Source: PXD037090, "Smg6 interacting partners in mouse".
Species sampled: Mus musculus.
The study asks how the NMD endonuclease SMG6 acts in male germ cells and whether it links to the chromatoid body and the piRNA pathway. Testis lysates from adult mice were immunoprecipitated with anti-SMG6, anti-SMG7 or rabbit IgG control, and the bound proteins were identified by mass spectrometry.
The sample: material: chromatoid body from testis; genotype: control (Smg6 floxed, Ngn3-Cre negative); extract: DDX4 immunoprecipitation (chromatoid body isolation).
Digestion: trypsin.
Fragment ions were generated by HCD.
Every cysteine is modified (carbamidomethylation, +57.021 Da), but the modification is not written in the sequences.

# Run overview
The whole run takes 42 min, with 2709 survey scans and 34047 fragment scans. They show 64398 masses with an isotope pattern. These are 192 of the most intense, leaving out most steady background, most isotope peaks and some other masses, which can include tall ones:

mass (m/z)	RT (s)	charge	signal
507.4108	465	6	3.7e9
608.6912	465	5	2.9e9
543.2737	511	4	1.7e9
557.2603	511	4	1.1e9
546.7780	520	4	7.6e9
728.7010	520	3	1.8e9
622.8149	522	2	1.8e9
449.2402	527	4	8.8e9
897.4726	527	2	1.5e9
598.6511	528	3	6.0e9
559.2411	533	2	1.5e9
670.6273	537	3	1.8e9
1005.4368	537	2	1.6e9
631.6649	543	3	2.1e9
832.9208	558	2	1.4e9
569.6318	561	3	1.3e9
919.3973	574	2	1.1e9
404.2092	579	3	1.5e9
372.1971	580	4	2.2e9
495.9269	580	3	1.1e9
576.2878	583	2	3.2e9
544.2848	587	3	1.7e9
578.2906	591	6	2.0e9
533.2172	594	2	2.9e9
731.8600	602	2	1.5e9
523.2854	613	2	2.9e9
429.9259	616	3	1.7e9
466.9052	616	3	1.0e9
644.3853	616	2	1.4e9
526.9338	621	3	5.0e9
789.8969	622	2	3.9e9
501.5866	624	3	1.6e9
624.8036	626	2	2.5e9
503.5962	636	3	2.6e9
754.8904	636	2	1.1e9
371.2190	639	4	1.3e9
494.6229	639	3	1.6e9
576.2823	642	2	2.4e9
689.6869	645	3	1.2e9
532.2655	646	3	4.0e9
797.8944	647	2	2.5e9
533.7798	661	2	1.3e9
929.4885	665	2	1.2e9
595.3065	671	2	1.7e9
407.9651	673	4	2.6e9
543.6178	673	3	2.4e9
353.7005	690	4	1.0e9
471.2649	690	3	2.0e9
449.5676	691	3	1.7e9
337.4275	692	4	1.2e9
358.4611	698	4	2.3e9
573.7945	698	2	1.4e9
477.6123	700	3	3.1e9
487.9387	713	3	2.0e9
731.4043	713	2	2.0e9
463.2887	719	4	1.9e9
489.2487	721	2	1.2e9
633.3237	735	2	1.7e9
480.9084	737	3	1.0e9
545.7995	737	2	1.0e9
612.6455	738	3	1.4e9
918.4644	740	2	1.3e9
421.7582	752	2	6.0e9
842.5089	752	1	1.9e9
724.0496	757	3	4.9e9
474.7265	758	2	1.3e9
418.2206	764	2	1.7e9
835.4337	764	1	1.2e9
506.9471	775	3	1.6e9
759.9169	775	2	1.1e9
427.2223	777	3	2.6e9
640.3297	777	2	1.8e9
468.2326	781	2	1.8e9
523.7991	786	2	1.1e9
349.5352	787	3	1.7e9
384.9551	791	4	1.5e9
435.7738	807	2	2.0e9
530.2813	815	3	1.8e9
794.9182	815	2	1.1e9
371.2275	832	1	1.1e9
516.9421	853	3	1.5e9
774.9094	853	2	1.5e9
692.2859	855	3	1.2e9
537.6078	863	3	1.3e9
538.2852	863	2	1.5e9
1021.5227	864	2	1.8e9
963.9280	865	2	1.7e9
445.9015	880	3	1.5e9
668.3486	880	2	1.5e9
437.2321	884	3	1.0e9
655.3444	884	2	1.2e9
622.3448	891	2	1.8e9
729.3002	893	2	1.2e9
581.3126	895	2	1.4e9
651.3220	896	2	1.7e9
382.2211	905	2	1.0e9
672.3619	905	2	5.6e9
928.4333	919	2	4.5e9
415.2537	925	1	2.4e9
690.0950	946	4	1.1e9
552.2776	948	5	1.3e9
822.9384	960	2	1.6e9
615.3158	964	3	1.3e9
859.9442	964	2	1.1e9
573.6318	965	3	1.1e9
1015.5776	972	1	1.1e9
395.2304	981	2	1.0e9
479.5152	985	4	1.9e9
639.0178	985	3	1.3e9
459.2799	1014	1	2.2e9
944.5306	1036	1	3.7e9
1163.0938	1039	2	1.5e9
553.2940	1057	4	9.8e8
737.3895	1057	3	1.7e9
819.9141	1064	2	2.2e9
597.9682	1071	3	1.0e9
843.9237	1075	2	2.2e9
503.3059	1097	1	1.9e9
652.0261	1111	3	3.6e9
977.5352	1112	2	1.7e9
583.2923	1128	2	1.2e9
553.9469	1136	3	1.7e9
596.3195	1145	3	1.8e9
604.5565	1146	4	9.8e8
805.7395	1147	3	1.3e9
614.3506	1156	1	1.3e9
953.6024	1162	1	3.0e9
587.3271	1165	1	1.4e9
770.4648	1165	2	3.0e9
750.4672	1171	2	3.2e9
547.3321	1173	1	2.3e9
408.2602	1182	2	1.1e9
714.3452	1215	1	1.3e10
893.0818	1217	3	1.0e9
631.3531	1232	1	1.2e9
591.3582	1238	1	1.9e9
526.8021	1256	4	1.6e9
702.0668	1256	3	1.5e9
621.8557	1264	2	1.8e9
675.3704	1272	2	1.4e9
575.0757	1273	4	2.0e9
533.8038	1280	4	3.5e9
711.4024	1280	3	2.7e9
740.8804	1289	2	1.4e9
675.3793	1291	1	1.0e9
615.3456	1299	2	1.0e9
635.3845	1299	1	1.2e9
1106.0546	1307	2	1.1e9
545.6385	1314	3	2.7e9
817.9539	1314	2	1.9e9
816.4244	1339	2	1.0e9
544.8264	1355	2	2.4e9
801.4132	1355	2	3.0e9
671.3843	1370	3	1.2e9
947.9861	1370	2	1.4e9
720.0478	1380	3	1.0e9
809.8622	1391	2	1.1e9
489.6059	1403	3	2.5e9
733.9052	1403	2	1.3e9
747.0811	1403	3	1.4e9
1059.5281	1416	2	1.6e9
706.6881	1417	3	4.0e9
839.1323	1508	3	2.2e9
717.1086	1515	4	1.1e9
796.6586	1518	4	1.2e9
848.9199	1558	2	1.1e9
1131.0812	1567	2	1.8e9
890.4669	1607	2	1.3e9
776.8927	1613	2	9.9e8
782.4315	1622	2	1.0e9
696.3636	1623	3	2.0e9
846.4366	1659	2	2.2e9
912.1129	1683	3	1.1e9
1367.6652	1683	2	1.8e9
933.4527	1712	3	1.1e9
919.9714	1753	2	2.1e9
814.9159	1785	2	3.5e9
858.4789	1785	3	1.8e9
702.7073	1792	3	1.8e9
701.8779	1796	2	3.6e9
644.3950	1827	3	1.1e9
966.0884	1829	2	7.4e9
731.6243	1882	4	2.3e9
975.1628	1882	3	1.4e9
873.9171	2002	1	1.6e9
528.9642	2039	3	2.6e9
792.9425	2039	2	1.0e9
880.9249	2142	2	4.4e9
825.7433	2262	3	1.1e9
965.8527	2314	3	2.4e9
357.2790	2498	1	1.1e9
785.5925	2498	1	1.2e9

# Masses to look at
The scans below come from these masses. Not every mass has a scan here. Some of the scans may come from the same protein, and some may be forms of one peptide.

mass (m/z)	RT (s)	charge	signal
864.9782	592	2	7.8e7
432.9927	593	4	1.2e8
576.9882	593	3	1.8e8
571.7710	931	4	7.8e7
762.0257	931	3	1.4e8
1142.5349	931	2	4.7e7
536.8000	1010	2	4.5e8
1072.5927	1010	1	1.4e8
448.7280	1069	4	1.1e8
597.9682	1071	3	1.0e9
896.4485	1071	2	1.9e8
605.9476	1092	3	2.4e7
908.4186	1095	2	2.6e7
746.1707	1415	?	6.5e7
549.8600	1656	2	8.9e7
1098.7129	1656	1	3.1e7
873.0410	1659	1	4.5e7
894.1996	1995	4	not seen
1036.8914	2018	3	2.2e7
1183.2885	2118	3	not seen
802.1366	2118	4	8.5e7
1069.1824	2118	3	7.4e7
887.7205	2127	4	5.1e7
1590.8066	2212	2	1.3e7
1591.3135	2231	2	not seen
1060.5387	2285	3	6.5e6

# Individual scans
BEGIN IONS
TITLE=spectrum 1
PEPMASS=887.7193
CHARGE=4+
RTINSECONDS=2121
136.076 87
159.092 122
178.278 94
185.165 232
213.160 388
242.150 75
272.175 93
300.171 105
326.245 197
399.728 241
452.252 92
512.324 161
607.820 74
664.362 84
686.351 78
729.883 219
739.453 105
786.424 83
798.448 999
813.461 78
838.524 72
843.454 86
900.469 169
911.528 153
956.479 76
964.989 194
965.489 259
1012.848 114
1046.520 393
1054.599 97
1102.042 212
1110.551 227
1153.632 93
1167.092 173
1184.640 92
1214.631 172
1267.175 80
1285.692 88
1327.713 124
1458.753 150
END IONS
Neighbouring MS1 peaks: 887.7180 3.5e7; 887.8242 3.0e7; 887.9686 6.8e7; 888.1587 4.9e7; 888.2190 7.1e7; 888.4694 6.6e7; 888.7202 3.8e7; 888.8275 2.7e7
Ions assigned:
- 1046.520: y17^2
- 213.160: b2
- 965.489: y16^2 M+1
- 185.165: a2
- 1110.551: y18^2
- 729.883: y12^2
- 1102.042: y18-17^2
- 326.245: b3
- 964.989: y16^2
- 1167.092: y19^2
- 1214.631: y10
- 900.469: y15^2
- 512.324: b4
- 1458.753: y12
- 1327.713: y11
- 159.092: immonium W
- 1012.848: y26^3
- 300.171: int IW
- 739.453: y6
- 1054.599: y9
- 272.175: int IW-28
- 136.076: immonium Y
- 843.454: y14^2
- 664.362: y11^2
- 786.424: y13^2
- 813.461: b7
- 956.479: y16-17^2
- 242.150: int LQ
- 607.820: y10^2
- 838.524: y7
Call: LVIWPGFTTSILQYENNIMLCTDVSHKVLR
Reliability: 99%
Also possible: none found
Source protein: Piwi-like protein 1 (Piwil1, Q9JMB7)
Probably co-isolated: QGGLLVNFHPSILTCLLPQLTSPR/3 at m/z 887.82, with y7 798.448, y8 911.528, y10 1184.640, y11 1285.692

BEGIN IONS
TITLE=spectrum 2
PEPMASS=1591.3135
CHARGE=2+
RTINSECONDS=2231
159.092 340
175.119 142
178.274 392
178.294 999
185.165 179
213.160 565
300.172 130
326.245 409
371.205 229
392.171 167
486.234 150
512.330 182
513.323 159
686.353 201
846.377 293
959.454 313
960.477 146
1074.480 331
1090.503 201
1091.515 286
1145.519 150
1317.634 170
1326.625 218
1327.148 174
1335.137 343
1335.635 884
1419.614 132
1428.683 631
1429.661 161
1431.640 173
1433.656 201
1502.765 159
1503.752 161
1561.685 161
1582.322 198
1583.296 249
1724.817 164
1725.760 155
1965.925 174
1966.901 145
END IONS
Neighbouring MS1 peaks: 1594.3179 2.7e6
Ions assigned:
- 1335.635: y23^2 M+1
- 213.160: b2
- 326.245: b3
- 1335.137: y23^2
- 159.092: immonium W
- 959.454: y8
- 846.377: y7
- 1091.515: y9 M+1
- 371.205: y3
- 1326.625: y23-17^2
- 1090.503: y9
- 686.353: y6
- 512.330: b4
- 185.165: a2
- 1965.925: y16
- 1317.634: y11
- 1561.685: y13
Call: LVIWPGFTTSILQYEN[Deamidated]NIMLCTDVSHK as its M+1 isotope
Reliability: 85%
Also possible: none found
Source protein: Piwi-like protein 1 (Piwil1, Q9JMB7)

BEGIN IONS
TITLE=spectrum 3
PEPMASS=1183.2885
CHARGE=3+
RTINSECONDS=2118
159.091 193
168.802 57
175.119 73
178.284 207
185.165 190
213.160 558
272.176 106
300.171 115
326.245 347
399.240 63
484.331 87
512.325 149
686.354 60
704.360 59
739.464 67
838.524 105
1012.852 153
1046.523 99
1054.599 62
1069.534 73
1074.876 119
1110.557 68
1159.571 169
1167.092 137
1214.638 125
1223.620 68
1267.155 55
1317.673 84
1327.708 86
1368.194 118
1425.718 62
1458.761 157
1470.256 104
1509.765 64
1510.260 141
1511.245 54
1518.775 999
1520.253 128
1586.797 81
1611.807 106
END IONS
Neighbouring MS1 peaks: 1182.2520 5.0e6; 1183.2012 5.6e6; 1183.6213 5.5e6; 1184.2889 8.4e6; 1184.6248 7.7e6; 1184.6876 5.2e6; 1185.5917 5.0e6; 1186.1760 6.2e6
The same neutral mass as scan 1, in a different charge state and at about the same time. Shared peaks include scan 1's y7, y9, y10, y11, y12, y17^2, y18^2 and y19^2.
Ions assigned:
- 1518.775: y26^2
- 213.160: b2
- 326.245: b3
- 159.091: immonium W
- 185.165: a2
- 1458.761: y12
- 512.325: b4
- 1510.260: y26-17^2
- 1167.092: y19^2
- 1214.638: y10
- 1074.876: y27^3
- 1368.194: y23^2
- 300.171: int IW
- 272.176: int IW-28
- 1611.807: y27^2
- 838.524: y7
- 1470.256: y25^2
- 1046.523: y17^2
- 484.331: a4
- 1327.708: y11
- 1317.673: y22^2
- 175.119: y1
- 1223.620: y20^2
- 1110.557: y18^2
- 739.464: y6
- 1509.765: y26-18^2
- 399.240: int VIW
- 1054.599: y9
- 1267.155: y21^2
Call: LVIWPGFTTSILQYENNIMLCTDVSHKVLR
Reliability: 99%
Also possible: none found
Source protein: Piwi-like protein 1 (Piwil1, Q9JMB7)

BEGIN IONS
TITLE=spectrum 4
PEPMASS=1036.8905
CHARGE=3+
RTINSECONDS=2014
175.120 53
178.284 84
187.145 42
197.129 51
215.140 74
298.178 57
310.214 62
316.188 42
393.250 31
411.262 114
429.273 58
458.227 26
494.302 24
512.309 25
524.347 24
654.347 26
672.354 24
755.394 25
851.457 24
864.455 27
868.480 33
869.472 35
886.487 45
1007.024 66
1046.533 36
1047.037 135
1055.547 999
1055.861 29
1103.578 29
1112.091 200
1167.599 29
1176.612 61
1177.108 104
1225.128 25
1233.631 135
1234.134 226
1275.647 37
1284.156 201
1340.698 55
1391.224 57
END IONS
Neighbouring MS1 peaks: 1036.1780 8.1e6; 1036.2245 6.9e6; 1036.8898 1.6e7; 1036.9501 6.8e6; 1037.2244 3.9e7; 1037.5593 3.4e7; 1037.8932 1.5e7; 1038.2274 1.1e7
Ions assigned:
- 1055.547: y17^2
- 1234.134: y20^2 M+1
- 1284.156: y21^2
- 1112.091: y18^2
- 1233.631: y20^2
- 1047.037: y17-17^2
- 411.262: b4-18
- 1177.108: y19^2 M+1
- 215.140: b2
- 1007.024: y16^2
- 310.214: b3-18
- 1176.612: y19^2
- 429.273: b4
- 298.178: int TIT-18
- 1391.224: y23^2
- 1340.698: y22^2
- 175.120: y1
- 197.129: b2-18
- 886.487: b8
- 316.188: int TIT
- 187.145: a2
- 1275.647: y21-17^2
- 868.480: b8-18
- 1103.578: y18-17^2
- 1167.599: y19-18^2
- 864.455: y13^2
- 458.227: int LTNE
- 1225.128: y20-17^2
- 524.347: b5-18
Call: ITITLTNELPPTSPTCLQFYNIIFRR
Reliability: 90%
Also possible: none found
Source protein: Piwi-like protein 1 (Piwil1, Q9JMB7)

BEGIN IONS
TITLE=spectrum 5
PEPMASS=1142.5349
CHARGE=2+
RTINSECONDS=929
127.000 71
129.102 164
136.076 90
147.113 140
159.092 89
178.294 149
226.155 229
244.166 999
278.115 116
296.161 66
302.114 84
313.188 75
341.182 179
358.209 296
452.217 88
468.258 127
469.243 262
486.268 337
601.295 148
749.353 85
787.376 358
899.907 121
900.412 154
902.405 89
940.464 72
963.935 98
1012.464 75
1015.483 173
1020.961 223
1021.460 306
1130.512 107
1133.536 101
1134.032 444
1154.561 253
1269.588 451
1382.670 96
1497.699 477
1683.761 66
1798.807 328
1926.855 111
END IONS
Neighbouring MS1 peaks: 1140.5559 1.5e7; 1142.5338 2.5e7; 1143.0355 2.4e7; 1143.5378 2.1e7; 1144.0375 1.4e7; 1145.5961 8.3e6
Ions assigned:
- 244.166: y2
- 1497.699: b12
- 1269.588: b10
- 1134.032: precursor-17^2
- 787.376: y6
- 486.268: y4
- 1798.807: b14
- 1021.460: b16^2 M+1
- 358.209: y3
- 469.243: y4-17
- 1154.561: b9
- 226.155: y2-18
- 1020.961: b16^2
- 341.182: y3-17
- 1015.483: y8
- 129.102: y1-18
- 900.412: b14^2 M+1
- 601.295: y5
- 147.113: y1
- 468.258: y4-18
- 899.907: b14^2
- 278.115: b2
- 1926.855: b15
- 1130.512: y9
- 1133.536: precursor-18^2
- 963.935: b15^2
- 1382.670: b11
- 136.076: immonium Y
- 159.092: immonium W
- 902.405: y7
- 749.353: b12^2
- 302.114: int DW
- 940.464: b7
Call: YNNKTYRVDDIDWDQNPK
Reliability: 99%
Also possible: none found
Source protein: Piwi-like protein 1 (Piwil1, Q9JMB7)

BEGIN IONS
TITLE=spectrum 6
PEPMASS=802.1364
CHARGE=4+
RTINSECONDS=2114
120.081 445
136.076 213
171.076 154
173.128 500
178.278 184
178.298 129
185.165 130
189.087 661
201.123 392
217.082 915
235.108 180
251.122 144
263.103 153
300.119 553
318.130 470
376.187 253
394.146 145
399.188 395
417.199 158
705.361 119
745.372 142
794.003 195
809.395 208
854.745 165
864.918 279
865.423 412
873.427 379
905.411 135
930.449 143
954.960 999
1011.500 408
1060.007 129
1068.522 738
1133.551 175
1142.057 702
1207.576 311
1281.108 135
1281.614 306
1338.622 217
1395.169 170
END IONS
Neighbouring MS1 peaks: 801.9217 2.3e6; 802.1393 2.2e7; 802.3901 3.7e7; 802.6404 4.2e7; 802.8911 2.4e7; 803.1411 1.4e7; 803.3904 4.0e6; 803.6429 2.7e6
Ions assigned:
- 954.960: y15^2
- 217.082: b2
- 1068.522: y17^2
- 1142.057: y18^2
- 189.087: a2
- 300.119: b3-18
- 173.128: int TV-28
- 318.130: b3
- 120.081: immonium F
- 865.423: y14-17^2 M+1
- 1011.500: y16^2
- 399.188: b4-18
- 201.123: int TV
- 873.427: y14^2
- 1207.576: y19^2
- 1281.614: y20^2 M+1
- 864.918: y14-17^2
- 376.187: int LDF
- 1338.622: y21^2
- 136.076: immonium Y
- 809.395: y13^2
- 235.108: int DF-28
- 1133.551: y18-17^2
- 1395.169: y22^2
- 417.199: b4
- 263.103: int DF
- 394.146: int DFM
- 930.449: y22^3
- 745.372: y12^2
- 905.411: b8-18
- 1281.108: y20^2
- 1060.007: y17-17^2
Call: SETVLDFMFNLYQQTEEHKFQEQVSK
Reliability: 99%
Also possible: none found
Source protein: Piwi-like protein 1 (Piwil1, Q9JMB7)

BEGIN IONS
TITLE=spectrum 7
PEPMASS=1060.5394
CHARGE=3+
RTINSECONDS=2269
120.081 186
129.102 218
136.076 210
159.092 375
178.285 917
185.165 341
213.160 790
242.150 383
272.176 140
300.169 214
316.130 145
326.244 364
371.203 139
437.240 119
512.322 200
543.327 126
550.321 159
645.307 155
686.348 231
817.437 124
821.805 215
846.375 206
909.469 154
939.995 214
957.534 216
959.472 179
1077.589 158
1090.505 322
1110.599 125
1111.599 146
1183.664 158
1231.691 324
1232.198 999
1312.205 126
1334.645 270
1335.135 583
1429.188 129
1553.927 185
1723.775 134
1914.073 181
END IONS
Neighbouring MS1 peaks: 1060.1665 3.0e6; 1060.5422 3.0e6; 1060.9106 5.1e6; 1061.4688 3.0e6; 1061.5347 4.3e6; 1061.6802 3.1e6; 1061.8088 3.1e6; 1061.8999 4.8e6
Relative to scan 3, the neutral mass is about 368.25 Da lighter. Recurring here: scan 3's b2, b3 and b4. Shifted by that mass, divided by the ion's charge: that scan's y9 to 686.348 (y6 here), y10 to 846.375 (y7 here), y11 to 959.472 (y8 here), y12 to 1090.505 (y9 here), y26^2 to 1334.645 (y23^2 here).
Ions assigned:
- 213.160: b2
- 159.092: immonium W
- 326.244: b3
- 185.165: a2
- 1090.505: y9
- 1334.645: y23^2
- 686.348: y6
- 129.102: y1-18
- 136.076: immonium Y
- 846.375: y7
- 512.322: b4
- 120.081: immonium F
- 959.472: y8
- 371.203: y3
- 1723.775: y14
Call: LVIWPGFTTSILQYENNIMLCTDVSHK
Reliability: 90%
Also possible: none found
Source protein: Piwi-like protein 1 (Piwil1, Q9JMB7)

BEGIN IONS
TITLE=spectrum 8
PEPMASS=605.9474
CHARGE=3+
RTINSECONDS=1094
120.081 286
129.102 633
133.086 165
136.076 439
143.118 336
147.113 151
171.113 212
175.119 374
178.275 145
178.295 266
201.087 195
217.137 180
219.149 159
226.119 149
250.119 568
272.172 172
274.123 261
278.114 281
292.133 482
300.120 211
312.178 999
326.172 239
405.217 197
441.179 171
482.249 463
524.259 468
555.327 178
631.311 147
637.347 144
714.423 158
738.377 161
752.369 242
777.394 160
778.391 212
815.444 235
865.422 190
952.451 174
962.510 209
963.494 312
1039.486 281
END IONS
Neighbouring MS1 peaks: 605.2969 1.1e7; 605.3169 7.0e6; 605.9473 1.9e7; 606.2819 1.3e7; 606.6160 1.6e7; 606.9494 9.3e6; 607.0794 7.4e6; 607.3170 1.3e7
Ions assigned:
- 312.178: y2
- 250.119: a2
- 524.259: y4
- 136.076: immonium Y
- 175.119: y1
- 278.114: b2
- 752.369: y6
- 326.172: int DPI
- 300.120: int PSD
- 962.510: y8
- 441.179: b3
- 631.311: y11^2
- 637.347: y5
Call: NYYNPSDPIDIPN[Deamidated]HR
Reliability: 98%
Also possible: none found
Source protein: Piwi-like protein 1 (Piwil1, Q9JMB7)

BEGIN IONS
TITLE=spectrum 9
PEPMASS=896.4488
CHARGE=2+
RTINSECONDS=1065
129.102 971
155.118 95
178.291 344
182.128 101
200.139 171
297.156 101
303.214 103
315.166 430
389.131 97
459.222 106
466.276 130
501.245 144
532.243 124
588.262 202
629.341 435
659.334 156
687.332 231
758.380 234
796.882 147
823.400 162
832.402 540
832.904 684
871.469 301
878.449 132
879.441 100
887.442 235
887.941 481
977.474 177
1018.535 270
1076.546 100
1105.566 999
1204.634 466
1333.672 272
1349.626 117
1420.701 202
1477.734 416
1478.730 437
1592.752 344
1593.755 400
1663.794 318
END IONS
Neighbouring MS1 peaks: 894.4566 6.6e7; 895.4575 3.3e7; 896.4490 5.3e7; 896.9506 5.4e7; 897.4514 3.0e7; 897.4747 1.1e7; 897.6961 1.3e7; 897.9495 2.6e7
Ions assigned:
- 1105.566: y8
- 129.102: y1-18
- 832.904: y14^2 M+1
- 832.402: y14^2
- 887.941: precursor-17^2
- 1204.634: y9
- 1478.730: y12 M+1
- 629.341: y4
- 315.166: b3
- 1477.734: y12
- 1593.755: y13 M+1
- 1592.752: y13
- 1663.794: y14
- 871.469: y6
- 1333.672: y10
- 1018.535: y7
- 887.442: precursor-18^2
- 758.380: y5
- 687.332: b7
- 1420.701: y11
- 588.262: b6
- 200.139: b2
- 823.400: b14^2
- 659.334: a7
- 796.882: y13^2
- 466.276: y3
- 459.222: b5
- 303.214: y2
- 182.128: b2-18
- 297.156: b3-18
- 389.131: int DGSE
Call: KADGSEVSFLEYYRK
Reliability: 99%
Also possible: none found
Source protein: Piwi-like protein 1 (Piwil1, Q9JMB7)

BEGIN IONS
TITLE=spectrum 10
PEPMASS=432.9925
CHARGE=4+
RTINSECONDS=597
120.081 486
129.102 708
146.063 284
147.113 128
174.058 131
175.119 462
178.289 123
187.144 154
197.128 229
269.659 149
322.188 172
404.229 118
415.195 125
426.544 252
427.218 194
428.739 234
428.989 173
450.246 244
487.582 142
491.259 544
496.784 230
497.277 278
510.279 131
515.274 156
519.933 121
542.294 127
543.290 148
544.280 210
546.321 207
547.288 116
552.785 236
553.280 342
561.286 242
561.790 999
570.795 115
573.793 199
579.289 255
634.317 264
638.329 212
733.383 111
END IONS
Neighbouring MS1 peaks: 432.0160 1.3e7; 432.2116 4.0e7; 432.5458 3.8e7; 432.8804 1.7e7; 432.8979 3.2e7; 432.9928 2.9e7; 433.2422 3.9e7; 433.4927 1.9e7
Ions assigned:
- 491.259: y4
- 120.081: immonium F
- 175.119: y1
- 428.739: precursor-17^4
- 496.784: b8^2
- 638.329: y5
- 546.321: b9^2
- 428.989: precursor-17^4 M+1
- 404.229: y3
Call: RLQHKVTEVFSQTR
Reliability: 90%
Also possible: none found
Source protein: Piwi-like protein 1 (Piwil1, Q9JMB7)

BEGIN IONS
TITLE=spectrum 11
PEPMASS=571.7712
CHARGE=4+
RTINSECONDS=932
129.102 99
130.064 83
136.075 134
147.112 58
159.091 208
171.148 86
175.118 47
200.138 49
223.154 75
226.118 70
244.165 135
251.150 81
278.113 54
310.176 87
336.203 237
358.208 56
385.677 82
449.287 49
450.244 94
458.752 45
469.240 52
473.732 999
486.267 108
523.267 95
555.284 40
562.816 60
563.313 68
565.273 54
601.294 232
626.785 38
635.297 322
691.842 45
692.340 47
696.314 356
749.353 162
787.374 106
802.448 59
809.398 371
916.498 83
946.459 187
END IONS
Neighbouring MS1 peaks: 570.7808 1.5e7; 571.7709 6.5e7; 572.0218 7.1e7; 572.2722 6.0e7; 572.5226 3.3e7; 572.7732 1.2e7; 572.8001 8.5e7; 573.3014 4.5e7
Same neutral mass as scan 5, in a different charge state and at about the same time. Recurring here: that scan's b2, b12^2, y1, y2, y3, y4, y5 and y6.
Ions assigned:
- 635.297: b10^2
- 601.294: y5
- 159.091: immonium W
- 749.353: b12^2
- 244.165: y2
- 136.075: immonium Y
- 486.267: y4
- 787.374: y6
- 129.102: y1-18
- 385.677: y6-17^2
- 147.112: y1
- 358.208: y3
- 278.113: b2
- 469.240: y4-17
- 692.340: b11^2 M+1
- 691.842: b11^2
- 626.785: b10-17^2
Call: YNNKTYRVDDIDWDQNPK
Reliability: 99%
Also possible: none found
Source protein: Piwi-like protein 1 (Piwil1, Q9JMB7)

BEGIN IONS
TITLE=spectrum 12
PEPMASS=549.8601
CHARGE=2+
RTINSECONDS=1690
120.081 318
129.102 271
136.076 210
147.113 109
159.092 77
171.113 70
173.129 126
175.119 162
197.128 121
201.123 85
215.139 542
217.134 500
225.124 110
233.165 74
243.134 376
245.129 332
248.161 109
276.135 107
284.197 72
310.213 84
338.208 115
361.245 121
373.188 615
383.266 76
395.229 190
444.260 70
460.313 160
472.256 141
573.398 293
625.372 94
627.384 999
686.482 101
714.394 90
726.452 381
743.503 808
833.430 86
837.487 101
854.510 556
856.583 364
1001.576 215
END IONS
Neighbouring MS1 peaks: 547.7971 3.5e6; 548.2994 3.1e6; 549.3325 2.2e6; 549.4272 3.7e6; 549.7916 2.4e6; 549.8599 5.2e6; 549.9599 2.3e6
Ions assigned:
- 743.503: y7
- 215.139: a2
- 243.134: b2
- 856.583: y8
- 573.398: y5
- 129.102: y1-18
- 395.229: b4-18
- 460.313: y4
- 361.245: y3
- 338.208: b3-18
- 225.124: b2-18
- 147.113: y1
- 248.161: y2
- 686.482: y6
- 383.266: int GLIV
- 284.197: int LIG
Call: ELIGLIVLTK
Reliability: 99%
Also possible: none found
Source protein: Piwi-like protein 1 (Piwil1, Q9JMB7)

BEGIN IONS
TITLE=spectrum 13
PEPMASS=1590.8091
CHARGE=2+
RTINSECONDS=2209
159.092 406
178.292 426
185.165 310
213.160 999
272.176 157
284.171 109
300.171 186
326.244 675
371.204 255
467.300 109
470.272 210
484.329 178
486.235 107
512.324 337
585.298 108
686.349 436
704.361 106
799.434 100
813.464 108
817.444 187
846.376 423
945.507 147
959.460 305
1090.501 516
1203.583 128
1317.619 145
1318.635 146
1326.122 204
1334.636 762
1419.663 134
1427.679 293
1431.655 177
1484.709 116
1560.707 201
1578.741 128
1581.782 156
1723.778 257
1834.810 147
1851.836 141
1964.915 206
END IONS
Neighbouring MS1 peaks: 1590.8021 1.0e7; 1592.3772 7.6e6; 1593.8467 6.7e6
Ions assigned:
- 213.160: b2
- 1334.636: y23^2
- 326.244: b3
- 1090.501: y9
- 686.349: y6
- 846.376: y7
- 159.092: immonium W
- 512.324: b4
- 185.165: a2
- 959.460: y8
- 1427.679: y24^2
- 1723.778: y14
- 371.204: y3
- 470.272: y4
- 1964.915: y16
- 1326.122: y23-17^2
- 1560.707: y13
- 300.171: int IW
- 484.329: a4
- 272.176: int IW-28
- 1581.782: precursor-17^2
- 1834.810: y15-17
- 1317.619: y11
- 1851.836: y15
- 1203.583: y10
- 284.171: y2
- 585.298: y5
- 813.464: b7
Call: LVIWPGFTTSILQYENNIMLCTDVSHK as its M+1 isotope
Reliability: 99%
Also possible: none found
Source protein: Piwi-like protein 1 (Piwil1, Q9JMB7)

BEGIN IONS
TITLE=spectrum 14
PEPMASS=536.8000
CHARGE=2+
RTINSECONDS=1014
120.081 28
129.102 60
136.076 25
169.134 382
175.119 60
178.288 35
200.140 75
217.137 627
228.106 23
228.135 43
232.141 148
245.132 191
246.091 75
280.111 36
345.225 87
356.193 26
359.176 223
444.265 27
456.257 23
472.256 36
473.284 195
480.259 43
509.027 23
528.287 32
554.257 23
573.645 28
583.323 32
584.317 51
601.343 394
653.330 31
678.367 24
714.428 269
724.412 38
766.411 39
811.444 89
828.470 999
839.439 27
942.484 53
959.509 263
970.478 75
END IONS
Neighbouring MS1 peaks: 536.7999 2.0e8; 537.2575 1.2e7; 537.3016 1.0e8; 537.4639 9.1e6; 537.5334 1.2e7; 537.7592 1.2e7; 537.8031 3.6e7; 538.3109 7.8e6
Ions assigned:
- 828.470: y7
- 217.137: a2
- 601.343: y5
- 714.428: y6
- 959.509: y8
- 359.176: b3
- 473.284: y4
- 245.132: b2
- 232.141: y2
- 811.444: y7-17
- 345.225: y3
- 246.091: int MN
- 200.140: int NL-28
- 175.119: y1
- 942.484: y8-17
- 584.317: y5-17
- 480.259: y8^2
- 228.135: int NL
- 472.256: b4
- 528.287: precursor-17^2
- 444.265: a4
- 356.193: int NLQ
- 456.257: y4-17
Call: IMNLQQIGR
Reliability: 99%
Also possible: none found
Source protein: Piwi-like protein 1 (Piwil1, Q9JMB7)

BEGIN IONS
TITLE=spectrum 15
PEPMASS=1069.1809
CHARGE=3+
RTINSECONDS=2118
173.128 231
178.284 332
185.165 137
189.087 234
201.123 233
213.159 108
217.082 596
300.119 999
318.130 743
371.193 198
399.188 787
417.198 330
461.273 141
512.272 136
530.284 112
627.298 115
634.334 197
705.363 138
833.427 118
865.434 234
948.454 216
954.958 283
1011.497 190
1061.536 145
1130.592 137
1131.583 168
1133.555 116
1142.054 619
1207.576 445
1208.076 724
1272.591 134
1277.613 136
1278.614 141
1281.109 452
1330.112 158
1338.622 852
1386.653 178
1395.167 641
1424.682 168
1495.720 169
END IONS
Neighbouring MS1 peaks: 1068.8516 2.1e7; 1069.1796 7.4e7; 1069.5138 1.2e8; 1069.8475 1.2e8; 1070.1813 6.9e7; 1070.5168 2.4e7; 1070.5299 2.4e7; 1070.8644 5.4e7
The same neutral mass as scan 6, in a different charge state and at about the same time. The peaks in common include scan 6's b4, y15^2, y16^2, y18^2, y19^2, y20^2, y21^2 and y22^2.
Ions assigned:
- 300.119: b3-18
- 1338.622: y21^2
- 399.188: b4-18
- 318.130: b3
- 1208.076: y19^2 M+1
- 1395.167: y22^2
- 1142.054: y18^2
- 217.082: b2
- 1281.109: y20^2
- 1207.576: y19^2
- 417.198: b4
- 954.958: y15^2
- 189.087: a2
- 865.434: y7
- 201.123: int TV
- 173.128: int TV-28
- 1011.497: y16^2
- 1386.653: y22-17^2
- 1330.112: y21-17^2
- 461.273: y4
- 1130.592: y9
- 512.272: b5-18
- 1272.591: y20-17^2
- 627.298: b6-18
- 530.284: b5
Call: SETVLDFMFNLYQQTEEHKFQEQVSK
Reliability: 90%
Also possible: none found
Source protein: Piwi-like protein 1 (Piwil1, Q9JMB7)
Probably co-isolated: IVEEANKAFEYNMQIFSELDQAGSMLAR/3 at m/z 1068.85, with b2 213.159, y6 634.334, y8 833.427, y9 948.454, y10 1061.536, y12 1277.613, y13 1424.682

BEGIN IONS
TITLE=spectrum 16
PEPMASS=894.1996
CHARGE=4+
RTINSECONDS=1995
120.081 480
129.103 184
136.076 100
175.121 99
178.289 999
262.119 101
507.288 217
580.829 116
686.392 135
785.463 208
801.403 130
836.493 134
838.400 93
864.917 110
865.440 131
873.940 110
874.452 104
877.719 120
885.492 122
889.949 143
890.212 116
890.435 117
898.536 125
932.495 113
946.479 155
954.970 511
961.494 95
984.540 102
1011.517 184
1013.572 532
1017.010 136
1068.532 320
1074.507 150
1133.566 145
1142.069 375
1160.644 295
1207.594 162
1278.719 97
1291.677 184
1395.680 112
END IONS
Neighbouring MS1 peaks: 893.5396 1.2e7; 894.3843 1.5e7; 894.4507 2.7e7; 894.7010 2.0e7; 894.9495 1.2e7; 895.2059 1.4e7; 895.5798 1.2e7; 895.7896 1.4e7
Relative to scan 15, this peptide measures about 368.25 Da heavier. Recurring here: scan 15's y7, y15^2, y16^2, y18^2 and y19^2. Moved by the same mass: that scan's b3 to 686.392 (b6 here), b4 to 785.463 (b7 here), b5 to 898.536 (b8 here).
Ions assigned:
- 1013.572: b9
- 954.970: y15^2
- 120.081: immonium F
- 1142.069: y18^2
- 1068.532: y17^2
- 1160.644: b10
- 507.288: b9^2
- 785.463: b7
- 1011.517: y16^2
- 1291.677: b11
- 129.103: y1-18
- 1207.594: y19^2
- 1133.566: y18-17^2
- 889.949: precursor-17^4
- 686.392: b6
- 865.440: y7
- 898.536: b8
- 580.829: b10^2
- 864.917: y14-17^2
- 262.119: int FN
- 136.076: immonium Y
Call: VLRSETVLDFMFNLYQQTEEHKFQEQVSK
Reliability: 90%
Also possible: none found
Source protein: Piwi-like protein 1 (Piwil1, Q9JMB7)

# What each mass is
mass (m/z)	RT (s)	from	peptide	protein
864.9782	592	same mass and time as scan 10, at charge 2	RLQHKVTEVFSQTR	Piwil1
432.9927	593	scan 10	RLQHKVTEVFSQTR	Piwil1
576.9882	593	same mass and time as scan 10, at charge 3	RLQHKVTEVFSQTR	Piwil1
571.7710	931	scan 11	YNNKTYRVDDIDWDQNPK	Piwil1
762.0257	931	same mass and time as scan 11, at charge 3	YNNKTYRVDDIDWDQNPK	Piwil1
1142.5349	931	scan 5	YNNKTYRVDDIDWDQNPK	Piwil1
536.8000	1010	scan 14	IMNLQQIGR	Piwil1
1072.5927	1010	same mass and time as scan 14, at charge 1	IMNLQQIGR	Piwil1
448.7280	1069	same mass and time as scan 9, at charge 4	KADGSEVSFLEYYRK	Piwil1
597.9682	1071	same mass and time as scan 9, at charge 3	KADGSEVSFLEYYRK	Piwil1
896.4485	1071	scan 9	KADGSEVSFLEYYRK	Piwil1
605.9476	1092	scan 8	NYYNPSDPIDIPN[Deamidated]HR	Piwil1
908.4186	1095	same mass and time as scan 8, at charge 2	NYYNPSDPIDIPN[Deamidated]HR	Piwil1
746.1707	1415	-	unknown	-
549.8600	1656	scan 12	ELIGLIVLTK	Piwil1
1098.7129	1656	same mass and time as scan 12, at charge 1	ELIGLIVLTK	Piwil1
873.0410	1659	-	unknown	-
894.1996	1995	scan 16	VLRSETVLDFMFNLYQQTEEHKFQEQVSK	Piwil1
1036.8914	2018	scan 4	ITITLTNELPPTSPTCLQFYNIIFRR	Piwil1
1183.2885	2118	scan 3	LVIWPGFTTSILQYENNIMLCTDVSHKVLR	Piwil1
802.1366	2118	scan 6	SETVLDFMFNLYQQTEEHKFQEQVSK	Piwil1
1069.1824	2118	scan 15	SETVLDFMFNLYQQTEEHKFQEQVSK	Piwil1
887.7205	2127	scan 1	LVIWPGFTTSILQYENNIMLCTDVSHKVLR	Piwil1
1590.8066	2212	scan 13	LVIWPGFTTSILQYENNIMLCTDVSHK as its M+1 isotope	Piwil1
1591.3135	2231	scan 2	LVIWPGFTTSILQYEN[Deamidated]NIMLCTDVSHK as its M+1 isotope	Piwil1
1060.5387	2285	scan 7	LVIWPGFTTSILQYENNIMLCTDVSHK	Piwil1

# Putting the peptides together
- Scans 1, 2, 3, 4, 5, 6, 7, 8, 9, 10, 11, 12, 13, 14, 15 and 16: 11 peptides of Piwi-like protein 1 (Piwil1, Q9JMB7). These scans cover residues 174-187, 194-219, 223-330 and 335-349 of its 862 residues.